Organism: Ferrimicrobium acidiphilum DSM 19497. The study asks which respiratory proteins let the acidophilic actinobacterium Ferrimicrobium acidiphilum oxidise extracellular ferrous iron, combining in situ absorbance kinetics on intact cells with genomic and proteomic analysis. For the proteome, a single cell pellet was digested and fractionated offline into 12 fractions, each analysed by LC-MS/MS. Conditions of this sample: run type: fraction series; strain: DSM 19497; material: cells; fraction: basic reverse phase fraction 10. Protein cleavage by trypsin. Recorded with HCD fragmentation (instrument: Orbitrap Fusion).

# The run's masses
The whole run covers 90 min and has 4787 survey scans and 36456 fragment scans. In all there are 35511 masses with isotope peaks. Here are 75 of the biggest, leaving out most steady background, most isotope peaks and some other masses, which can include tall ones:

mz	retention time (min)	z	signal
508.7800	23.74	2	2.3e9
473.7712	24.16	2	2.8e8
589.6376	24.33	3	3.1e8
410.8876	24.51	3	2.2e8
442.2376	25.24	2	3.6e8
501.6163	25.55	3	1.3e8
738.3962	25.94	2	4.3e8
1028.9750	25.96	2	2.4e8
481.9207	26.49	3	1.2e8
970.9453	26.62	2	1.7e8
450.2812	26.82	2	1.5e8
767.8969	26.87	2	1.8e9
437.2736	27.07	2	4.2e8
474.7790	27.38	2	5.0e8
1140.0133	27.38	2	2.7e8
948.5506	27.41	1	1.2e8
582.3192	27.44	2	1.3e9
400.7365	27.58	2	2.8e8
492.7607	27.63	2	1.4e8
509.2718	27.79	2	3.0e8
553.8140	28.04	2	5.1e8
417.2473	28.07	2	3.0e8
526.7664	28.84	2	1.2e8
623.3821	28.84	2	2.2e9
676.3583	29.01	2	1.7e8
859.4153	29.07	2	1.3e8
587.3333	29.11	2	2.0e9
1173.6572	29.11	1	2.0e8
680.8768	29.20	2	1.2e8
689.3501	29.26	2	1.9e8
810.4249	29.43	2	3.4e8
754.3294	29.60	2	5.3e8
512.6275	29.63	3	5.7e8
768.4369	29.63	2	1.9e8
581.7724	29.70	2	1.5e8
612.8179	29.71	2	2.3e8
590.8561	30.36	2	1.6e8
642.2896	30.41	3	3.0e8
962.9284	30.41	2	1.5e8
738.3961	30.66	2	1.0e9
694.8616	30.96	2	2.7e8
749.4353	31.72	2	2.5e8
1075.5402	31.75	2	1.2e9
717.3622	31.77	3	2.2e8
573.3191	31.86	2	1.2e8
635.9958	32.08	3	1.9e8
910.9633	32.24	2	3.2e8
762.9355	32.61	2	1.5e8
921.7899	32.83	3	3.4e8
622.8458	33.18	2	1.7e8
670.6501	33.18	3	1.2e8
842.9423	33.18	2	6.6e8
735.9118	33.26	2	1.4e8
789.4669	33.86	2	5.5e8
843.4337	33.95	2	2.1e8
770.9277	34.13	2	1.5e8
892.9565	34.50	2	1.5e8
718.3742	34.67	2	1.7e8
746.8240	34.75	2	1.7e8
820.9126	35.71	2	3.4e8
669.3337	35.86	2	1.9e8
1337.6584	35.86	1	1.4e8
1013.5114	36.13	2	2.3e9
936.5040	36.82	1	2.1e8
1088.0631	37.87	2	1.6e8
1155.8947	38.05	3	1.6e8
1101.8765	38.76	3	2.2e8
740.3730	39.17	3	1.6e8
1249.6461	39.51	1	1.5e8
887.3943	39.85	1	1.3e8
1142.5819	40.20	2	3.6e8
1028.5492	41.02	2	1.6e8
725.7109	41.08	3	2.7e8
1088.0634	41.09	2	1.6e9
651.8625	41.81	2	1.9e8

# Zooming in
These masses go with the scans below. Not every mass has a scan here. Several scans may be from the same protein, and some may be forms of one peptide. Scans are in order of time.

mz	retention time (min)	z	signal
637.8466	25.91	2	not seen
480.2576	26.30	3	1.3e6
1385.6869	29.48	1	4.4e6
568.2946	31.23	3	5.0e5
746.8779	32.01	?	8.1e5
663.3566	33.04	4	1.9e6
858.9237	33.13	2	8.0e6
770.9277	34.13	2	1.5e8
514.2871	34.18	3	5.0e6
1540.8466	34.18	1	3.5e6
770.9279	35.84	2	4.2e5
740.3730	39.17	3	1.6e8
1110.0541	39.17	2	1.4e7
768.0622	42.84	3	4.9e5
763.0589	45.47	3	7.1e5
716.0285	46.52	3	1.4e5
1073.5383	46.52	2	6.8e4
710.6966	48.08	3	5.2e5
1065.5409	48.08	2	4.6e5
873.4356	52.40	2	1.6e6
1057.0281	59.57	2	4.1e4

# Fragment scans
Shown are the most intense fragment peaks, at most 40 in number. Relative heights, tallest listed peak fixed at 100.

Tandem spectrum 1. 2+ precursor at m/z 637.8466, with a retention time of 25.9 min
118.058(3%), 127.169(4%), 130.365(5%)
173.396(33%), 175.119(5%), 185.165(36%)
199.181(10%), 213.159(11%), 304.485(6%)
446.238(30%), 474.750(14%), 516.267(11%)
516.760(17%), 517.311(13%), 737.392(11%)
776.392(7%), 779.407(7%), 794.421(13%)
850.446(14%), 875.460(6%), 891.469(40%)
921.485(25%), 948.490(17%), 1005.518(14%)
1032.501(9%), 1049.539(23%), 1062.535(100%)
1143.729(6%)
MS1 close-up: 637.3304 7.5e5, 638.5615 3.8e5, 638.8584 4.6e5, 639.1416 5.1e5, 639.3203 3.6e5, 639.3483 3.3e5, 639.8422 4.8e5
Putative peptide: VIGGGPGGYSAAIR - 99%
Interpreted peaks: 175.119 [y1], 517.311 [y5], 737.392 [y7], 794.421 [y8], 891.469 [y9], 446.238 [y9(2+)], 948.490 [y10], 474.750 [y10(2+)], 1005.518 [y11], 1062.535 [y12], 213.159 [b2], 185.165 [a2]

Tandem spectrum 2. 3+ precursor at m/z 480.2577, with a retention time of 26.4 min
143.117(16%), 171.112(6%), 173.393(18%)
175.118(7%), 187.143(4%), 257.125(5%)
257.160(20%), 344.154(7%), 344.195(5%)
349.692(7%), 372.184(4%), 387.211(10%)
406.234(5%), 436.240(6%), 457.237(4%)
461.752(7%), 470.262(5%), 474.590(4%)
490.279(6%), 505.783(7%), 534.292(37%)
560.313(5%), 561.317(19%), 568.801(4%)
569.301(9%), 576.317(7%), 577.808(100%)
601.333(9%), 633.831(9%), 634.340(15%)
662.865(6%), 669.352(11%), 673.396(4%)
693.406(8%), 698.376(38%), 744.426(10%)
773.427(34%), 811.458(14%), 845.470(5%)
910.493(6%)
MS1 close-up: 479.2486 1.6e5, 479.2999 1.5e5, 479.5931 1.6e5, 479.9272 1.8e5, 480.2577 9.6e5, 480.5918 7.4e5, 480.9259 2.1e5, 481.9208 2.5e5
Putative peptide: GGGLSGAQIHAMALR - 99%
Interpreted peaks: 175.118 [y1], 490.279 [y4], 561.317 [y5], 698.376 [y6], 349.692 [y6(2+)], 811.458 [y7], 406.234 [y7(2+)], 470.262 [y8(2+)], 505.783 [y9(2+)], 534.292 [y10(2+)], 577.808 [y11(2+)], 662.865 [y13(2+)], 372.184 [b5], 461.752 [y8-NH3(2+)], 568.801 [y11-H2O(2+)], 344.195 [a5], 143.117 [int(GL-CO)], 171.112 [int(GL)], 257.125 [int(GAQ)], 344.154 [int(SGAQ)]

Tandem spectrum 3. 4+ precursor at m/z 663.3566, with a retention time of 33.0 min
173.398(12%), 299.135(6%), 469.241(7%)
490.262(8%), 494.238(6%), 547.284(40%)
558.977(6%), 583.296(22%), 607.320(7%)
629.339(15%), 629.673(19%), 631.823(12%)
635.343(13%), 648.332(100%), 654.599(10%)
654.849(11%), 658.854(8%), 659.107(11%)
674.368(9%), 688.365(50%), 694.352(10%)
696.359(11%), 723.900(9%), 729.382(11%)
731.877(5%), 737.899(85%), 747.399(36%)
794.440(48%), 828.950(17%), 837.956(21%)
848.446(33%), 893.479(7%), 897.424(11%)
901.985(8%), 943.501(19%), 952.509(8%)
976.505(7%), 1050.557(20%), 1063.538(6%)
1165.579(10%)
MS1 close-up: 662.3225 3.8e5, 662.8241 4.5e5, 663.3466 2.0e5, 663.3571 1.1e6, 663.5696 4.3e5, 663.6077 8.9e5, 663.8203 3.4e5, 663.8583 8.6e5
Putative peptide: KGVVTEDAHIDPIVLSQTVTGSVER - 99%
Interpreted peaks: 490.262 [y4], 547.284 [y5], 648.332 [y6], 747.399 [y7], 848.446 [y8], 976.505 [y9], 1063.538 [y10], 729.382 [b7], 469.241 [b9(2+)], 1050.557 [b10], 1165.579 [b11], 583.296 [b11(2+)], 631.823 [b12(2+)], 688.365 [b13(2+)], 737.899 [b14(2+)], 794.440 [b15(2+)], 837.956 [b16(2+)], 558.977 [b16(3+)], 901.985 [b17(2+)], 952.509 [b18(2+)], 635.343 [b18(3+)], 629.339 [y12-H2O(2+)], 828.950 [b16-H2O(2+)], 893.479 [b17-NH3(2+)], 943.501 [b18-H2O(2+)], 658.854 [prec-H2O(4+)], 659.107 [prec-NH3(4+)]

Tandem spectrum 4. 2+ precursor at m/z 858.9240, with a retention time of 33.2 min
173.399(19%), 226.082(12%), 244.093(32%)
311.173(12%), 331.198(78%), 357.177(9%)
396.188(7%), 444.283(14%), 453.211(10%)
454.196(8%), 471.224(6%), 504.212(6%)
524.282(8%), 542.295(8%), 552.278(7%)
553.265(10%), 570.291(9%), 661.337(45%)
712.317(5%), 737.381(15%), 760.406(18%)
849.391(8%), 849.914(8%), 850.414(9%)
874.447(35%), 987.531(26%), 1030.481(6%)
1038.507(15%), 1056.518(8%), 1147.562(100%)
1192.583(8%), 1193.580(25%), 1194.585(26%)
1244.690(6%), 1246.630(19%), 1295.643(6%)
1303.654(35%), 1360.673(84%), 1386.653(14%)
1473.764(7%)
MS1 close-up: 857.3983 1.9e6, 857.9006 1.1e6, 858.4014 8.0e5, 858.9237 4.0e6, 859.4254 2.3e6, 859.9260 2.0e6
Putative peptide: ENIGGVC[Carbamidomethyl]LNVGC[Carbamidomethyl]IPSK - 99%
Interpreted peaks: 331.198 [y3], 444.283 [y4], 661.337 [y6], 760.406 [y7], 874.447 [y8], 987.531 [y9], 1147.562 [y10], 1246.630 [y11], 1303.654 [y12], 1360.673 [y13], 1473.764 [y14], 737.381 [y14(2+)], 244.093 [b2], 357.177 [b3], 471.224 [b5], 570.291 [b6], 1056.518 [b10], 1386.653 [b13], 226.082 [b2-H2O], 396.188 [b4-H2O], 453.211 [b5-H2O], 454.196 [b5-NH3], 552.278 [b6-H2O], 553.265 [b6-NH3], 712.317 [b7-H2O], 1038.507 [b10-H2O], 542.295 [a6], 849.914 [prec-H2O(2+)], 850.414 [prec-NH3(2+)]

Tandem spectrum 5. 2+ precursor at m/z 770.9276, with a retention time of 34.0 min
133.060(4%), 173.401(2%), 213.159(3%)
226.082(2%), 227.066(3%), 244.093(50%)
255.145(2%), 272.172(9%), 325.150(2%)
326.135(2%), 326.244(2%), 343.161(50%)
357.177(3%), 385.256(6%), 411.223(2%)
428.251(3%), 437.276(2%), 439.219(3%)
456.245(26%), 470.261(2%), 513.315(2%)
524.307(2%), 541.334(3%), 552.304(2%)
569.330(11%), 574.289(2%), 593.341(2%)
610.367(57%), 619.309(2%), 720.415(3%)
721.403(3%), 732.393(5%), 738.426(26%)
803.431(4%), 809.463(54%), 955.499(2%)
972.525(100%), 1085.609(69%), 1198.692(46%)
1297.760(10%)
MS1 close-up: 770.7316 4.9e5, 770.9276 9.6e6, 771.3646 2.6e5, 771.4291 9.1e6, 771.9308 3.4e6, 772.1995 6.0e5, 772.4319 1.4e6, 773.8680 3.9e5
Putative peptide: DQVLLYAQPGALPR - 99%
Interpreted peaks: 272.172 [y2], 385.256 [y3], 513.315 [y5], 610.367 [y6], 738.426 [y7], 809.463 [y8], 972.525 [y9], 1085.609 [y10], 1198.692 [y11], 1297.760 [y12], 244.093 [b2], 343.161 [b3], 456.245 [b4], 569.330 [b5], 732.393 [b6], 803.431 [b7], 255.145 [y2-NH3], 593.341 [y6-NH3], 721.403 [y7-NH3], 955.499 [y9-NH3], 226.082 [b2-H2O], 227.066 [b2-NH3], 325.150 [b3-H2O], 326.135 [b3-NH3], 439.219 [b4-NH3], 552.304 [b5-NH3], 428.251 [a4], 541.334 [a5], 213.159 [int(VL)], 326.244 [int(VLL)]

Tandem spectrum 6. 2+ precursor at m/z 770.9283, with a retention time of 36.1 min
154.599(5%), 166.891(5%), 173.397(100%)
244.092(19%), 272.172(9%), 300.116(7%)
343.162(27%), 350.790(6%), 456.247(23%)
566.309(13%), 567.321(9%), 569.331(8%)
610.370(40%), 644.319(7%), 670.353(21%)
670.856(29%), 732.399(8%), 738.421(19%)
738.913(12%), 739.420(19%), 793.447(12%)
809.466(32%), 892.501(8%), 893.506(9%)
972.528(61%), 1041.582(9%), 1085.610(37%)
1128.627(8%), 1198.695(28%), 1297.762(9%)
The same precursor as scan 5, but 2 min later. The peaks in common include scan 5's y2, y6, y7, y8, y9, y10, y11 and y12.
Putative peptide: DQVLLYAQPGALPR - 99%
Interpreted peaks: 272.172 [y2], 610.370 [y6], 738.421 [y7], 809.466 [y8], 972.528 [y9], 1085.610 [y10], 1198.695 [y11], 1297.762 [y12], 244.092 [b2], 343.162 [b3], 456.247 [b4], 569.331 [b5], 732.399 [b6]

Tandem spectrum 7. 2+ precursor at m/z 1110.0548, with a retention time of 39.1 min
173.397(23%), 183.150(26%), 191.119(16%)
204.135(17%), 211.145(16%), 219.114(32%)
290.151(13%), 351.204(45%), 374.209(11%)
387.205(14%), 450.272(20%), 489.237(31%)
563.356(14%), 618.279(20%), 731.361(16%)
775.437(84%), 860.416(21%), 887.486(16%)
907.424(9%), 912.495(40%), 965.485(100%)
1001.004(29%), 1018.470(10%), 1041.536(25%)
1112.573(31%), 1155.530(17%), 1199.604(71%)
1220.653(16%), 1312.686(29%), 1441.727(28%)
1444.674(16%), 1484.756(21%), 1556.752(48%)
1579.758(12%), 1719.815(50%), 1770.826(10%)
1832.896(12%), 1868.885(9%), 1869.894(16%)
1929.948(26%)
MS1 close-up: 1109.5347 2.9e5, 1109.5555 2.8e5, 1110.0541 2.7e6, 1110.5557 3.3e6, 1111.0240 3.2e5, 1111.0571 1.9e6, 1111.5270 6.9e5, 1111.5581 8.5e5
Putative peptide: AFAPIYDELSAEHPDIVFGK - 99%
Interpreted peaks: 204.135 [y2], 351.204 [y3], 450.272 [y4], 563.356 [y5], 775.437 [y7], 912.495 [y8], 1041.536 [y9], 1112.573 [y10], 1199.604 [y11], 1312.686 [y12], 1441.727 [y13], 1556.752 [y14], 1719.815 [y15], 860.416 [y15(2+)], 1832.896 [y16], 1929.948 [y17], 965.485 [y17(2+)], 1001.004 [y18(2+)], 219.114 [b2], 290.151 [b3], 387.205 [b4], 907.424 [b8], 1444.674 [b13], 1868.885 [b17], 191.119 [a2], 183.150 [int(PI-CO)], 211.145 [int(PI)], 374.209 [int(PIY)], 489.237 [int(PIYD)], 618.279 [int(PIYDE)], 731.361 [int(PIYDEL)], 1869.894 [b17 iso1]

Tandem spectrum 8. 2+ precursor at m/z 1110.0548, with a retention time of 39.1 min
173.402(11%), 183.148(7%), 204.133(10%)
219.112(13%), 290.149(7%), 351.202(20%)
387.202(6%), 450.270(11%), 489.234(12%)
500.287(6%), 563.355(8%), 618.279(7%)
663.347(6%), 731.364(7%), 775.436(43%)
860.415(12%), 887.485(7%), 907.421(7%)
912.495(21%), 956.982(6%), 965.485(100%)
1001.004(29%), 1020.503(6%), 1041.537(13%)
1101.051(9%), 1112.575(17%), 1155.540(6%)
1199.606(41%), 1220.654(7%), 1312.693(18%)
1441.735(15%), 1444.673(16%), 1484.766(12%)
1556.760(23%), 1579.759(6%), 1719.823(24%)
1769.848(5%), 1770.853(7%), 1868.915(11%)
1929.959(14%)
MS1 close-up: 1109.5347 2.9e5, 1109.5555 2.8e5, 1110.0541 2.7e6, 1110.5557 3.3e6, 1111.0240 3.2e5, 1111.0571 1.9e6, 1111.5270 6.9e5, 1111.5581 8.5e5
Same precursor as scan 7 and at about the same time. Recurring here: that scan's y12, y13, y14, y15, y15(2+), y17, y17(2+) and y18(2+).
Putative peptide: AFAPIYDELSAEHPDIVFGK - 99%
Interpreted peaks: 204.133 [y2], 351.202 [y3], 450.270 [y4], 563.355 [y5], 775.436 [y7], 912.495 [y8], 1041.537 [y9], 1112.575 [y10], 1199.606 [y11], 1312.693 [y12], 1441.735 [y13], 1556.760 [y14], 1719.823 [y15], 860.415 [y15(2+)], 1929.959 [y17], 965.485 [y17(2+)], 1001.004 [y18(2+)], 219.112 [b2], 290.149 [b3], 387.202 [b4], 500.287 [b5], 663.347 [b6], 907.421 [b8], 1020.503 [b9], 1444.673 [b13], 1769.848 [b16], 1868.915 [b17], 1101.051 [prec-H2O(2+)], 489.234 [int(PIYD)], 618.279 [int(PIYDE)], 731.364 [int(PIYDEL)], 1770.853 [b16 iso1]

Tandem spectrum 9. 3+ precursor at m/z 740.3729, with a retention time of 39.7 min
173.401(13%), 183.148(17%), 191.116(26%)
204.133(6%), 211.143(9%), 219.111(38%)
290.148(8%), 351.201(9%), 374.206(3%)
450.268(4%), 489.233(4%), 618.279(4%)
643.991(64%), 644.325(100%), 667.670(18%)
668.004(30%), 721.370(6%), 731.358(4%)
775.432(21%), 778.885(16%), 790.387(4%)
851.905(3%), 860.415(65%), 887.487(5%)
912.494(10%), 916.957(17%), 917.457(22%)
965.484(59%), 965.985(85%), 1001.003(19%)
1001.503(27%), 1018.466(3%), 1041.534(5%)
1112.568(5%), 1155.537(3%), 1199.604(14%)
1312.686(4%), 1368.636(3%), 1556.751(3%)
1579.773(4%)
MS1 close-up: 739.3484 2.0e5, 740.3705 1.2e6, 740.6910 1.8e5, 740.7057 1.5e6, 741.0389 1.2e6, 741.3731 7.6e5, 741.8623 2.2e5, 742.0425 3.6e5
The same neutral mass as scan 7, in a different charge state. Shared peaks include that scan's y9, y10, y11, y12, y14, y15(2+), y17(2+) and y18(2+).
Putative peptide: AFAPIYDELSAEHPDIVFGK - 99%
Interpreted peaks: 204.133 [y2], 351.201 [y3], 450.268 [y4], 775.432 [y7], 912.494 [y8], 1041.534 [y9], 1112.568 [y10], 1199.604 [y11], 1312.686 [y12], 721.370 [y13(2+)], 1556.751 [y14], 778.885 [y14(2+)], 860.415 [y15(2+)], 916.957 [y16(2+)], 965.484 [y17(2+)], 643.991 [y17(3+)], 1001.003 [y18(2+)], 667.670 [y18(3+)], 219.111 [b2], 290.148 [b3], 851.905 [y15-NH3(2+)], 191.116 [a2], 183.148 [int(PI-CO)], 211.143 [int(PI)], 374.206 [int(PIY)], 489.233 [int(PIYD)], 618.279 [int(PIYDE)], 731.358 [int(PIYDEL)], 644.325 [y17(3+) iso1], 668.004 [y18(3+) iso1], 917.457 [y16(2+) iso1], 965.985 [y17(2+) iso1], 1001.503 [y18(2+) iso1]

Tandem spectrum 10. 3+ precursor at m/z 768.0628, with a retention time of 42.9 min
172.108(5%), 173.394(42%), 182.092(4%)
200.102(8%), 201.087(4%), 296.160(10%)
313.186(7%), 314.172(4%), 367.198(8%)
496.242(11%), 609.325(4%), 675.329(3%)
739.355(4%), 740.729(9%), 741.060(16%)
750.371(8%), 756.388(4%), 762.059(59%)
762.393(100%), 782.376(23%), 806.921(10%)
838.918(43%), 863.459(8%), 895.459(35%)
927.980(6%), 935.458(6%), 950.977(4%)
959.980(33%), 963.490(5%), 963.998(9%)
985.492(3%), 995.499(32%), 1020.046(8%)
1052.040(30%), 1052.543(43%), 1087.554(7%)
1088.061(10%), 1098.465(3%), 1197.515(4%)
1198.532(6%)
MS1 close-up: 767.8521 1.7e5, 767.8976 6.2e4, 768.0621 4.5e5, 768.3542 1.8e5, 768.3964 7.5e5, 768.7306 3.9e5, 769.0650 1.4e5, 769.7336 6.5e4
Putative peptide: QALAEIISQVEALDM[Oxidation]DEVRR - 90%
Interpreted peaks: 782.376 [y13(2+)], 838.918 [y14(2+)], 895.459 [y15(2+)], 959.980 [y16(2+)], 995.499 [y17(2+)], 1052.040 [y18(2+)], 1087.554 [y19(2+)], 200.102 [b2], 313.186 [b3], 750.371 [y13-CH4SO(2+)], 806.921 [y14-CH4SO(2+)], 863.459 [y15-CH4SO(2+)], 927.980 [y16-CH4SO(2+)], 950.977 [y16-H2O(2+)], 1020.046 [y18-CH4SO(2+)], 182.092 [b2-H2O], 296.160 [b3-NH3], 367.198 [b4-NH3], 496.242 [b5-NH3], 609.325 [b6-NH3], 172.108 [a2], 762.059 [prec-H2O(3+)], 762.393 [prec-NH3(3+)], 201.087 [int(AE)], 314.172 [int(LAE)], 1052.543 [y18(2+) iso1], 1088.061 [y19(2+) iso1]

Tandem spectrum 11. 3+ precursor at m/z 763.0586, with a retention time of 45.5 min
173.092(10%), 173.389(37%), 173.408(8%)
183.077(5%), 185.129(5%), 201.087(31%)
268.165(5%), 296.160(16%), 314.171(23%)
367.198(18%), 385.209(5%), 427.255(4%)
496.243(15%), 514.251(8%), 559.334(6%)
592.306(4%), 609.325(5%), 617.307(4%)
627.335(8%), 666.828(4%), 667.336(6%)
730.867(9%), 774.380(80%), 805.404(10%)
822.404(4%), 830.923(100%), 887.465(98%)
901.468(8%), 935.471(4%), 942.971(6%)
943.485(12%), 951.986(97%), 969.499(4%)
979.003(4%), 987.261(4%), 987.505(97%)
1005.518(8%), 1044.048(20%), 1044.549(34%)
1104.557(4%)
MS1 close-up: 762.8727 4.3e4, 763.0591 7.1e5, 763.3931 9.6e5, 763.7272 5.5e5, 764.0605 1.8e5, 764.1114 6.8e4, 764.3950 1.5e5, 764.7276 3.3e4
Putative peptide: Q[Deamidated]ALAEIISQVEALDMDEVRR - 99%
Interpreted peaks: 559.334 [y4], 805.404 [y6], 1104.557 [y9], 617.307 [y10(2+)], 666.828 [y11(2+)], 730.867 [y12(2+)], 774.380 [y13(2+)], 830.923 [y14(2+)], 887.465 [y15(2+)], 951.986 [y16(2+)], 987.505 [y17(2+)], 1044.048 [y18(2+)], 201.087 [b2], 314.171 [b3], 385.209 [b4], 514.251 [b5], 627.335 [b6], 822.404 [y14-NH3(2+)], 942.971 [y16-H2O(2+)], 943.485 [y16-NH3(2+)], 979.003 [y17-NH3(2+)], 183.077 [b2-H2O], 296.160 [b3-H2O], 367.198 [b4-H2O], 496.243 [b5-H2O], 609.325 [b6-H2O], 173.092 [a2], 185.129 [int(AL)], 427.255 [int(LAEI)], 1044.549 [y18(2+) iso1]

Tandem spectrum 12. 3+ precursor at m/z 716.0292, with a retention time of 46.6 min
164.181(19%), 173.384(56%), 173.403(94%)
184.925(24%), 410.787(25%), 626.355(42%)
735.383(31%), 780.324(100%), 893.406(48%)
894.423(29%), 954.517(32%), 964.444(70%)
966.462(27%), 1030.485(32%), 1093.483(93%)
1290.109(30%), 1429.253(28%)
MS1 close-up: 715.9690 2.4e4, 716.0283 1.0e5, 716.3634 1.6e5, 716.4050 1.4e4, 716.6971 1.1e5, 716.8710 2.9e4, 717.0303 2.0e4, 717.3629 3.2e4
Putative peptide: QALAEIISQVEALDM[Oxidation]DEVR - 90%
Interpreted peaks: 780.324 [y6], 893.406 [y7], 964.444 [y8], 1093.483 [y9], 626.355 [b6], 954.517 [b9]

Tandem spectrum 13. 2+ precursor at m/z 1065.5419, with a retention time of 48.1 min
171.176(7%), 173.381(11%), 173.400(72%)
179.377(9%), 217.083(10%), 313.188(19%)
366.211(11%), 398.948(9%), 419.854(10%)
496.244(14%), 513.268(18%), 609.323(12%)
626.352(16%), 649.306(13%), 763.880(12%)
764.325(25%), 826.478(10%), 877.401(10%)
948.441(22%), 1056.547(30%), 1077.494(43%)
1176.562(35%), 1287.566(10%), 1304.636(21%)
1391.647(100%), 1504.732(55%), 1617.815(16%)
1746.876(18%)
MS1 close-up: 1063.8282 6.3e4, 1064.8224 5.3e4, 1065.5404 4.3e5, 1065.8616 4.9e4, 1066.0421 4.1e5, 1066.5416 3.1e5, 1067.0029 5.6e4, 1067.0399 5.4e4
Against scan 12, this peptide measures about 16.00 Da lighter. Shared peaks include scan 12's b6. Moved by the same mass: scan 12's y6 to 764.325, y7 to 877.401, y8 to 948.441, y9 to 1077.494.
Putative peptide: QALAEIISQVEALDMDEVR - 99%
Interpreted peaks: 649.306 [y5], 764.325 [y6], 877.401 [y7], 948.441 [y8], 1077.494 [y9], 1176.562 [y10], 1304.636 [y11], 1391.647 [y12], 1504.732 [y13], 1617.815 [y14], 1746.876 [y15], 313.188 [b3], 513.268 [b5], 626.352 [b6], 826.478 [b8], 366.211 [b4-H2O], 496.244 [b5-NH3], 609.323 [b6-NH3], 1056.547 [prec-H2O(2+)]

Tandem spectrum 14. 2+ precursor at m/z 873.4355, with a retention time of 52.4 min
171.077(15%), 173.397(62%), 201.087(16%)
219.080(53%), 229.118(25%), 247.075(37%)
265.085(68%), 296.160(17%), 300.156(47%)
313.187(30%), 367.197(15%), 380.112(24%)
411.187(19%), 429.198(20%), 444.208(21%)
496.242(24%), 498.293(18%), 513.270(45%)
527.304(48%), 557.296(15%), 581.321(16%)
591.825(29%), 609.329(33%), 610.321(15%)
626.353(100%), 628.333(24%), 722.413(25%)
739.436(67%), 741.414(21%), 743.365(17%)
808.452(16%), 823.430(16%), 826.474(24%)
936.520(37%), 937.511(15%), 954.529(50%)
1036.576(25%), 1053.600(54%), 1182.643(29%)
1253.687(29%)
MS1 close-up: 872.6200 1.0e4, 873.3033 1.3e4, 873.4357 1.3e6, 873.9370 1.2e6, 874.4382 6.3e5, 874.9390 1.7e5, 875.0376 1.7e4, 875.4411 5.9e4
Compared with scan 13, the neutral mass is about 384.21 Da lighter. Recurring here: scan 13's b3, b5, b6 and b8. Shifted by that mass: that scan's y5 to 265.085 (y2 here), y6 to 380.112 (y3 here).
Putative peptide: QALAEIISQVEALDMD - 99%
Interpreted peaks: 265.085 [y2], 380.112 [y3], 313.187 [b3], 513.270 [b5], 626.353 [b6], 739.436 [b7], 826.474 [b8], 954.529 [b9], 1053.600 [b10], 1182.643 [b11], 1253.687 [b12], 247.075 [y2-H2O], 296.160 [b3-NH3], 367.197 [b4-NH3], 496.242 [b5-NH3], 609.329 [b6-NH3], 722.413 [b7-NH3], 808.452 [b8-H2O], 936.520 [b9-H2O], 937.511 [b9-NH3], 1036.576 [b10-NH3], 201.087 [int(AE)], 229.118 [int(VE)], 300.156 [int(VEA)], 429.198 [int(EALD)], 444.208 [int(SQVE)]

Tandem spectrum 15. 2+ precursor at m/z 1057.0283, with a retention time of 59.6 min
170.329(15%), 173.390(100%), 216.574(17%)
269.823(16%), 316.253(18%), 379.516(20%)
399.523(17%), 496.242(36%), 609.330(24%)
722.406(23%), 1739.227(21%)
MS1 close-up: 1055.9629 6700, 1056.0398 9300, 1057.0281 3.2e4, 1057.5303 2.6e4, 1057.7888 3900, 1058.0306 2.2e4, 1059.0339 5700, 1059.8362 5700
Putative peptide: [Gln->pyro-Glu]-QALAEIISQVEALDMDEVR - 60%
Interpreted peaks: 496.242 [b5], 609.330 [b6], 722.406 [b7]

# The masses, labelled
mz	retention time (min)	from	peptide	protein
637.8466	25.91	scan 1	VIGGGPGGYSAAIR	pdhD1
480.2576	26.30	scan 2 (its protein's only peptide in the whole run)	GGGLSGAQIHAMALR	pyrDB (rests on one peptide)
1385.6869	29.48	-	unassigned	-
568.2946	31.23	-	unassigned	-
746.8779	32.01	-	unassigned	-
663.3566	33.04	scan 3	KGVVTEDAHIDPIVLSQTVTGSVER	pdhD1
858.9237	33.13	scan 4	ENIGGVC[Carbamidomethyl]LNVGC[Carbamidomethyl]IPSK	pdhD1
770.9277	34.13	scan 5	DQVLLYAQPGALPR	trxC
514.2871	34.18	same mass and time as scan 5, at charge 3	DQVLLYAQPGALPR	trxC
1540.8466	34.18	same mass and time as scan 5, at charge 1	DQVLLYAQPGALPR	trxC
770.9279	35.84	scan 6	DQVLLYAQPGALPR	trxC
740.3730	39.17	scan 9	AFAPIYDELSAEHPDIVFGK	trxC
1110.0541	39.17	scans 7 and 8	AFAPIYDELSAEHPDIVFGK	trxC
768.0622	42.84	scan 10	QALAEIISQVEALDM[Oxidation]DEVRR	trxC
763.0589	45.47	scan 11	Q[Deamidated]ALAEIISQVEALDMDEVRR	trxC
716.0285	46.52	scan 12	QALAEIISQVEALDM[Oxidation]DEVR	trxC
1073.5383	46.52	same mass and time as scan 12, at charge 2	QALAEIISQVEALDM[Oxidation]DEVR	trxC
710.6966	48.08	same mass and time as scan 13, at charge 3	QALAEIISQVEALDMDEVR	trxC
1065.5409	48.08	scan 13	QALAEIISQVEALDMDEVR	trxC
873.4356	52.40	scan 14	QALAEIISQVEALDMD	trxC
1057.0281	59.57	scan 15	[Gln->pyro-Glu]-QALAEIISQVEALDMDEVR (uncertain)	trxC, if the peptide is right

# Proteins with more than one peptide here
- Scans 1, 3 and 4: 3 peptides of Dihydrolipoyl dehydrogenase (pdhD1, A0A0D8FUU0). These scans cover residues 14-27, 41-56 and 74-98 of its 478 residues.
- Scans 5, 6, 7, 8, 9, 10, 11, 12, 13 and 14: 5 peptides of Thioredoxin (trxC, A0A0D8FYM1). These scans cover residues 35-54 and 80-113 of its 123 residues. Scan 15 may belong here too.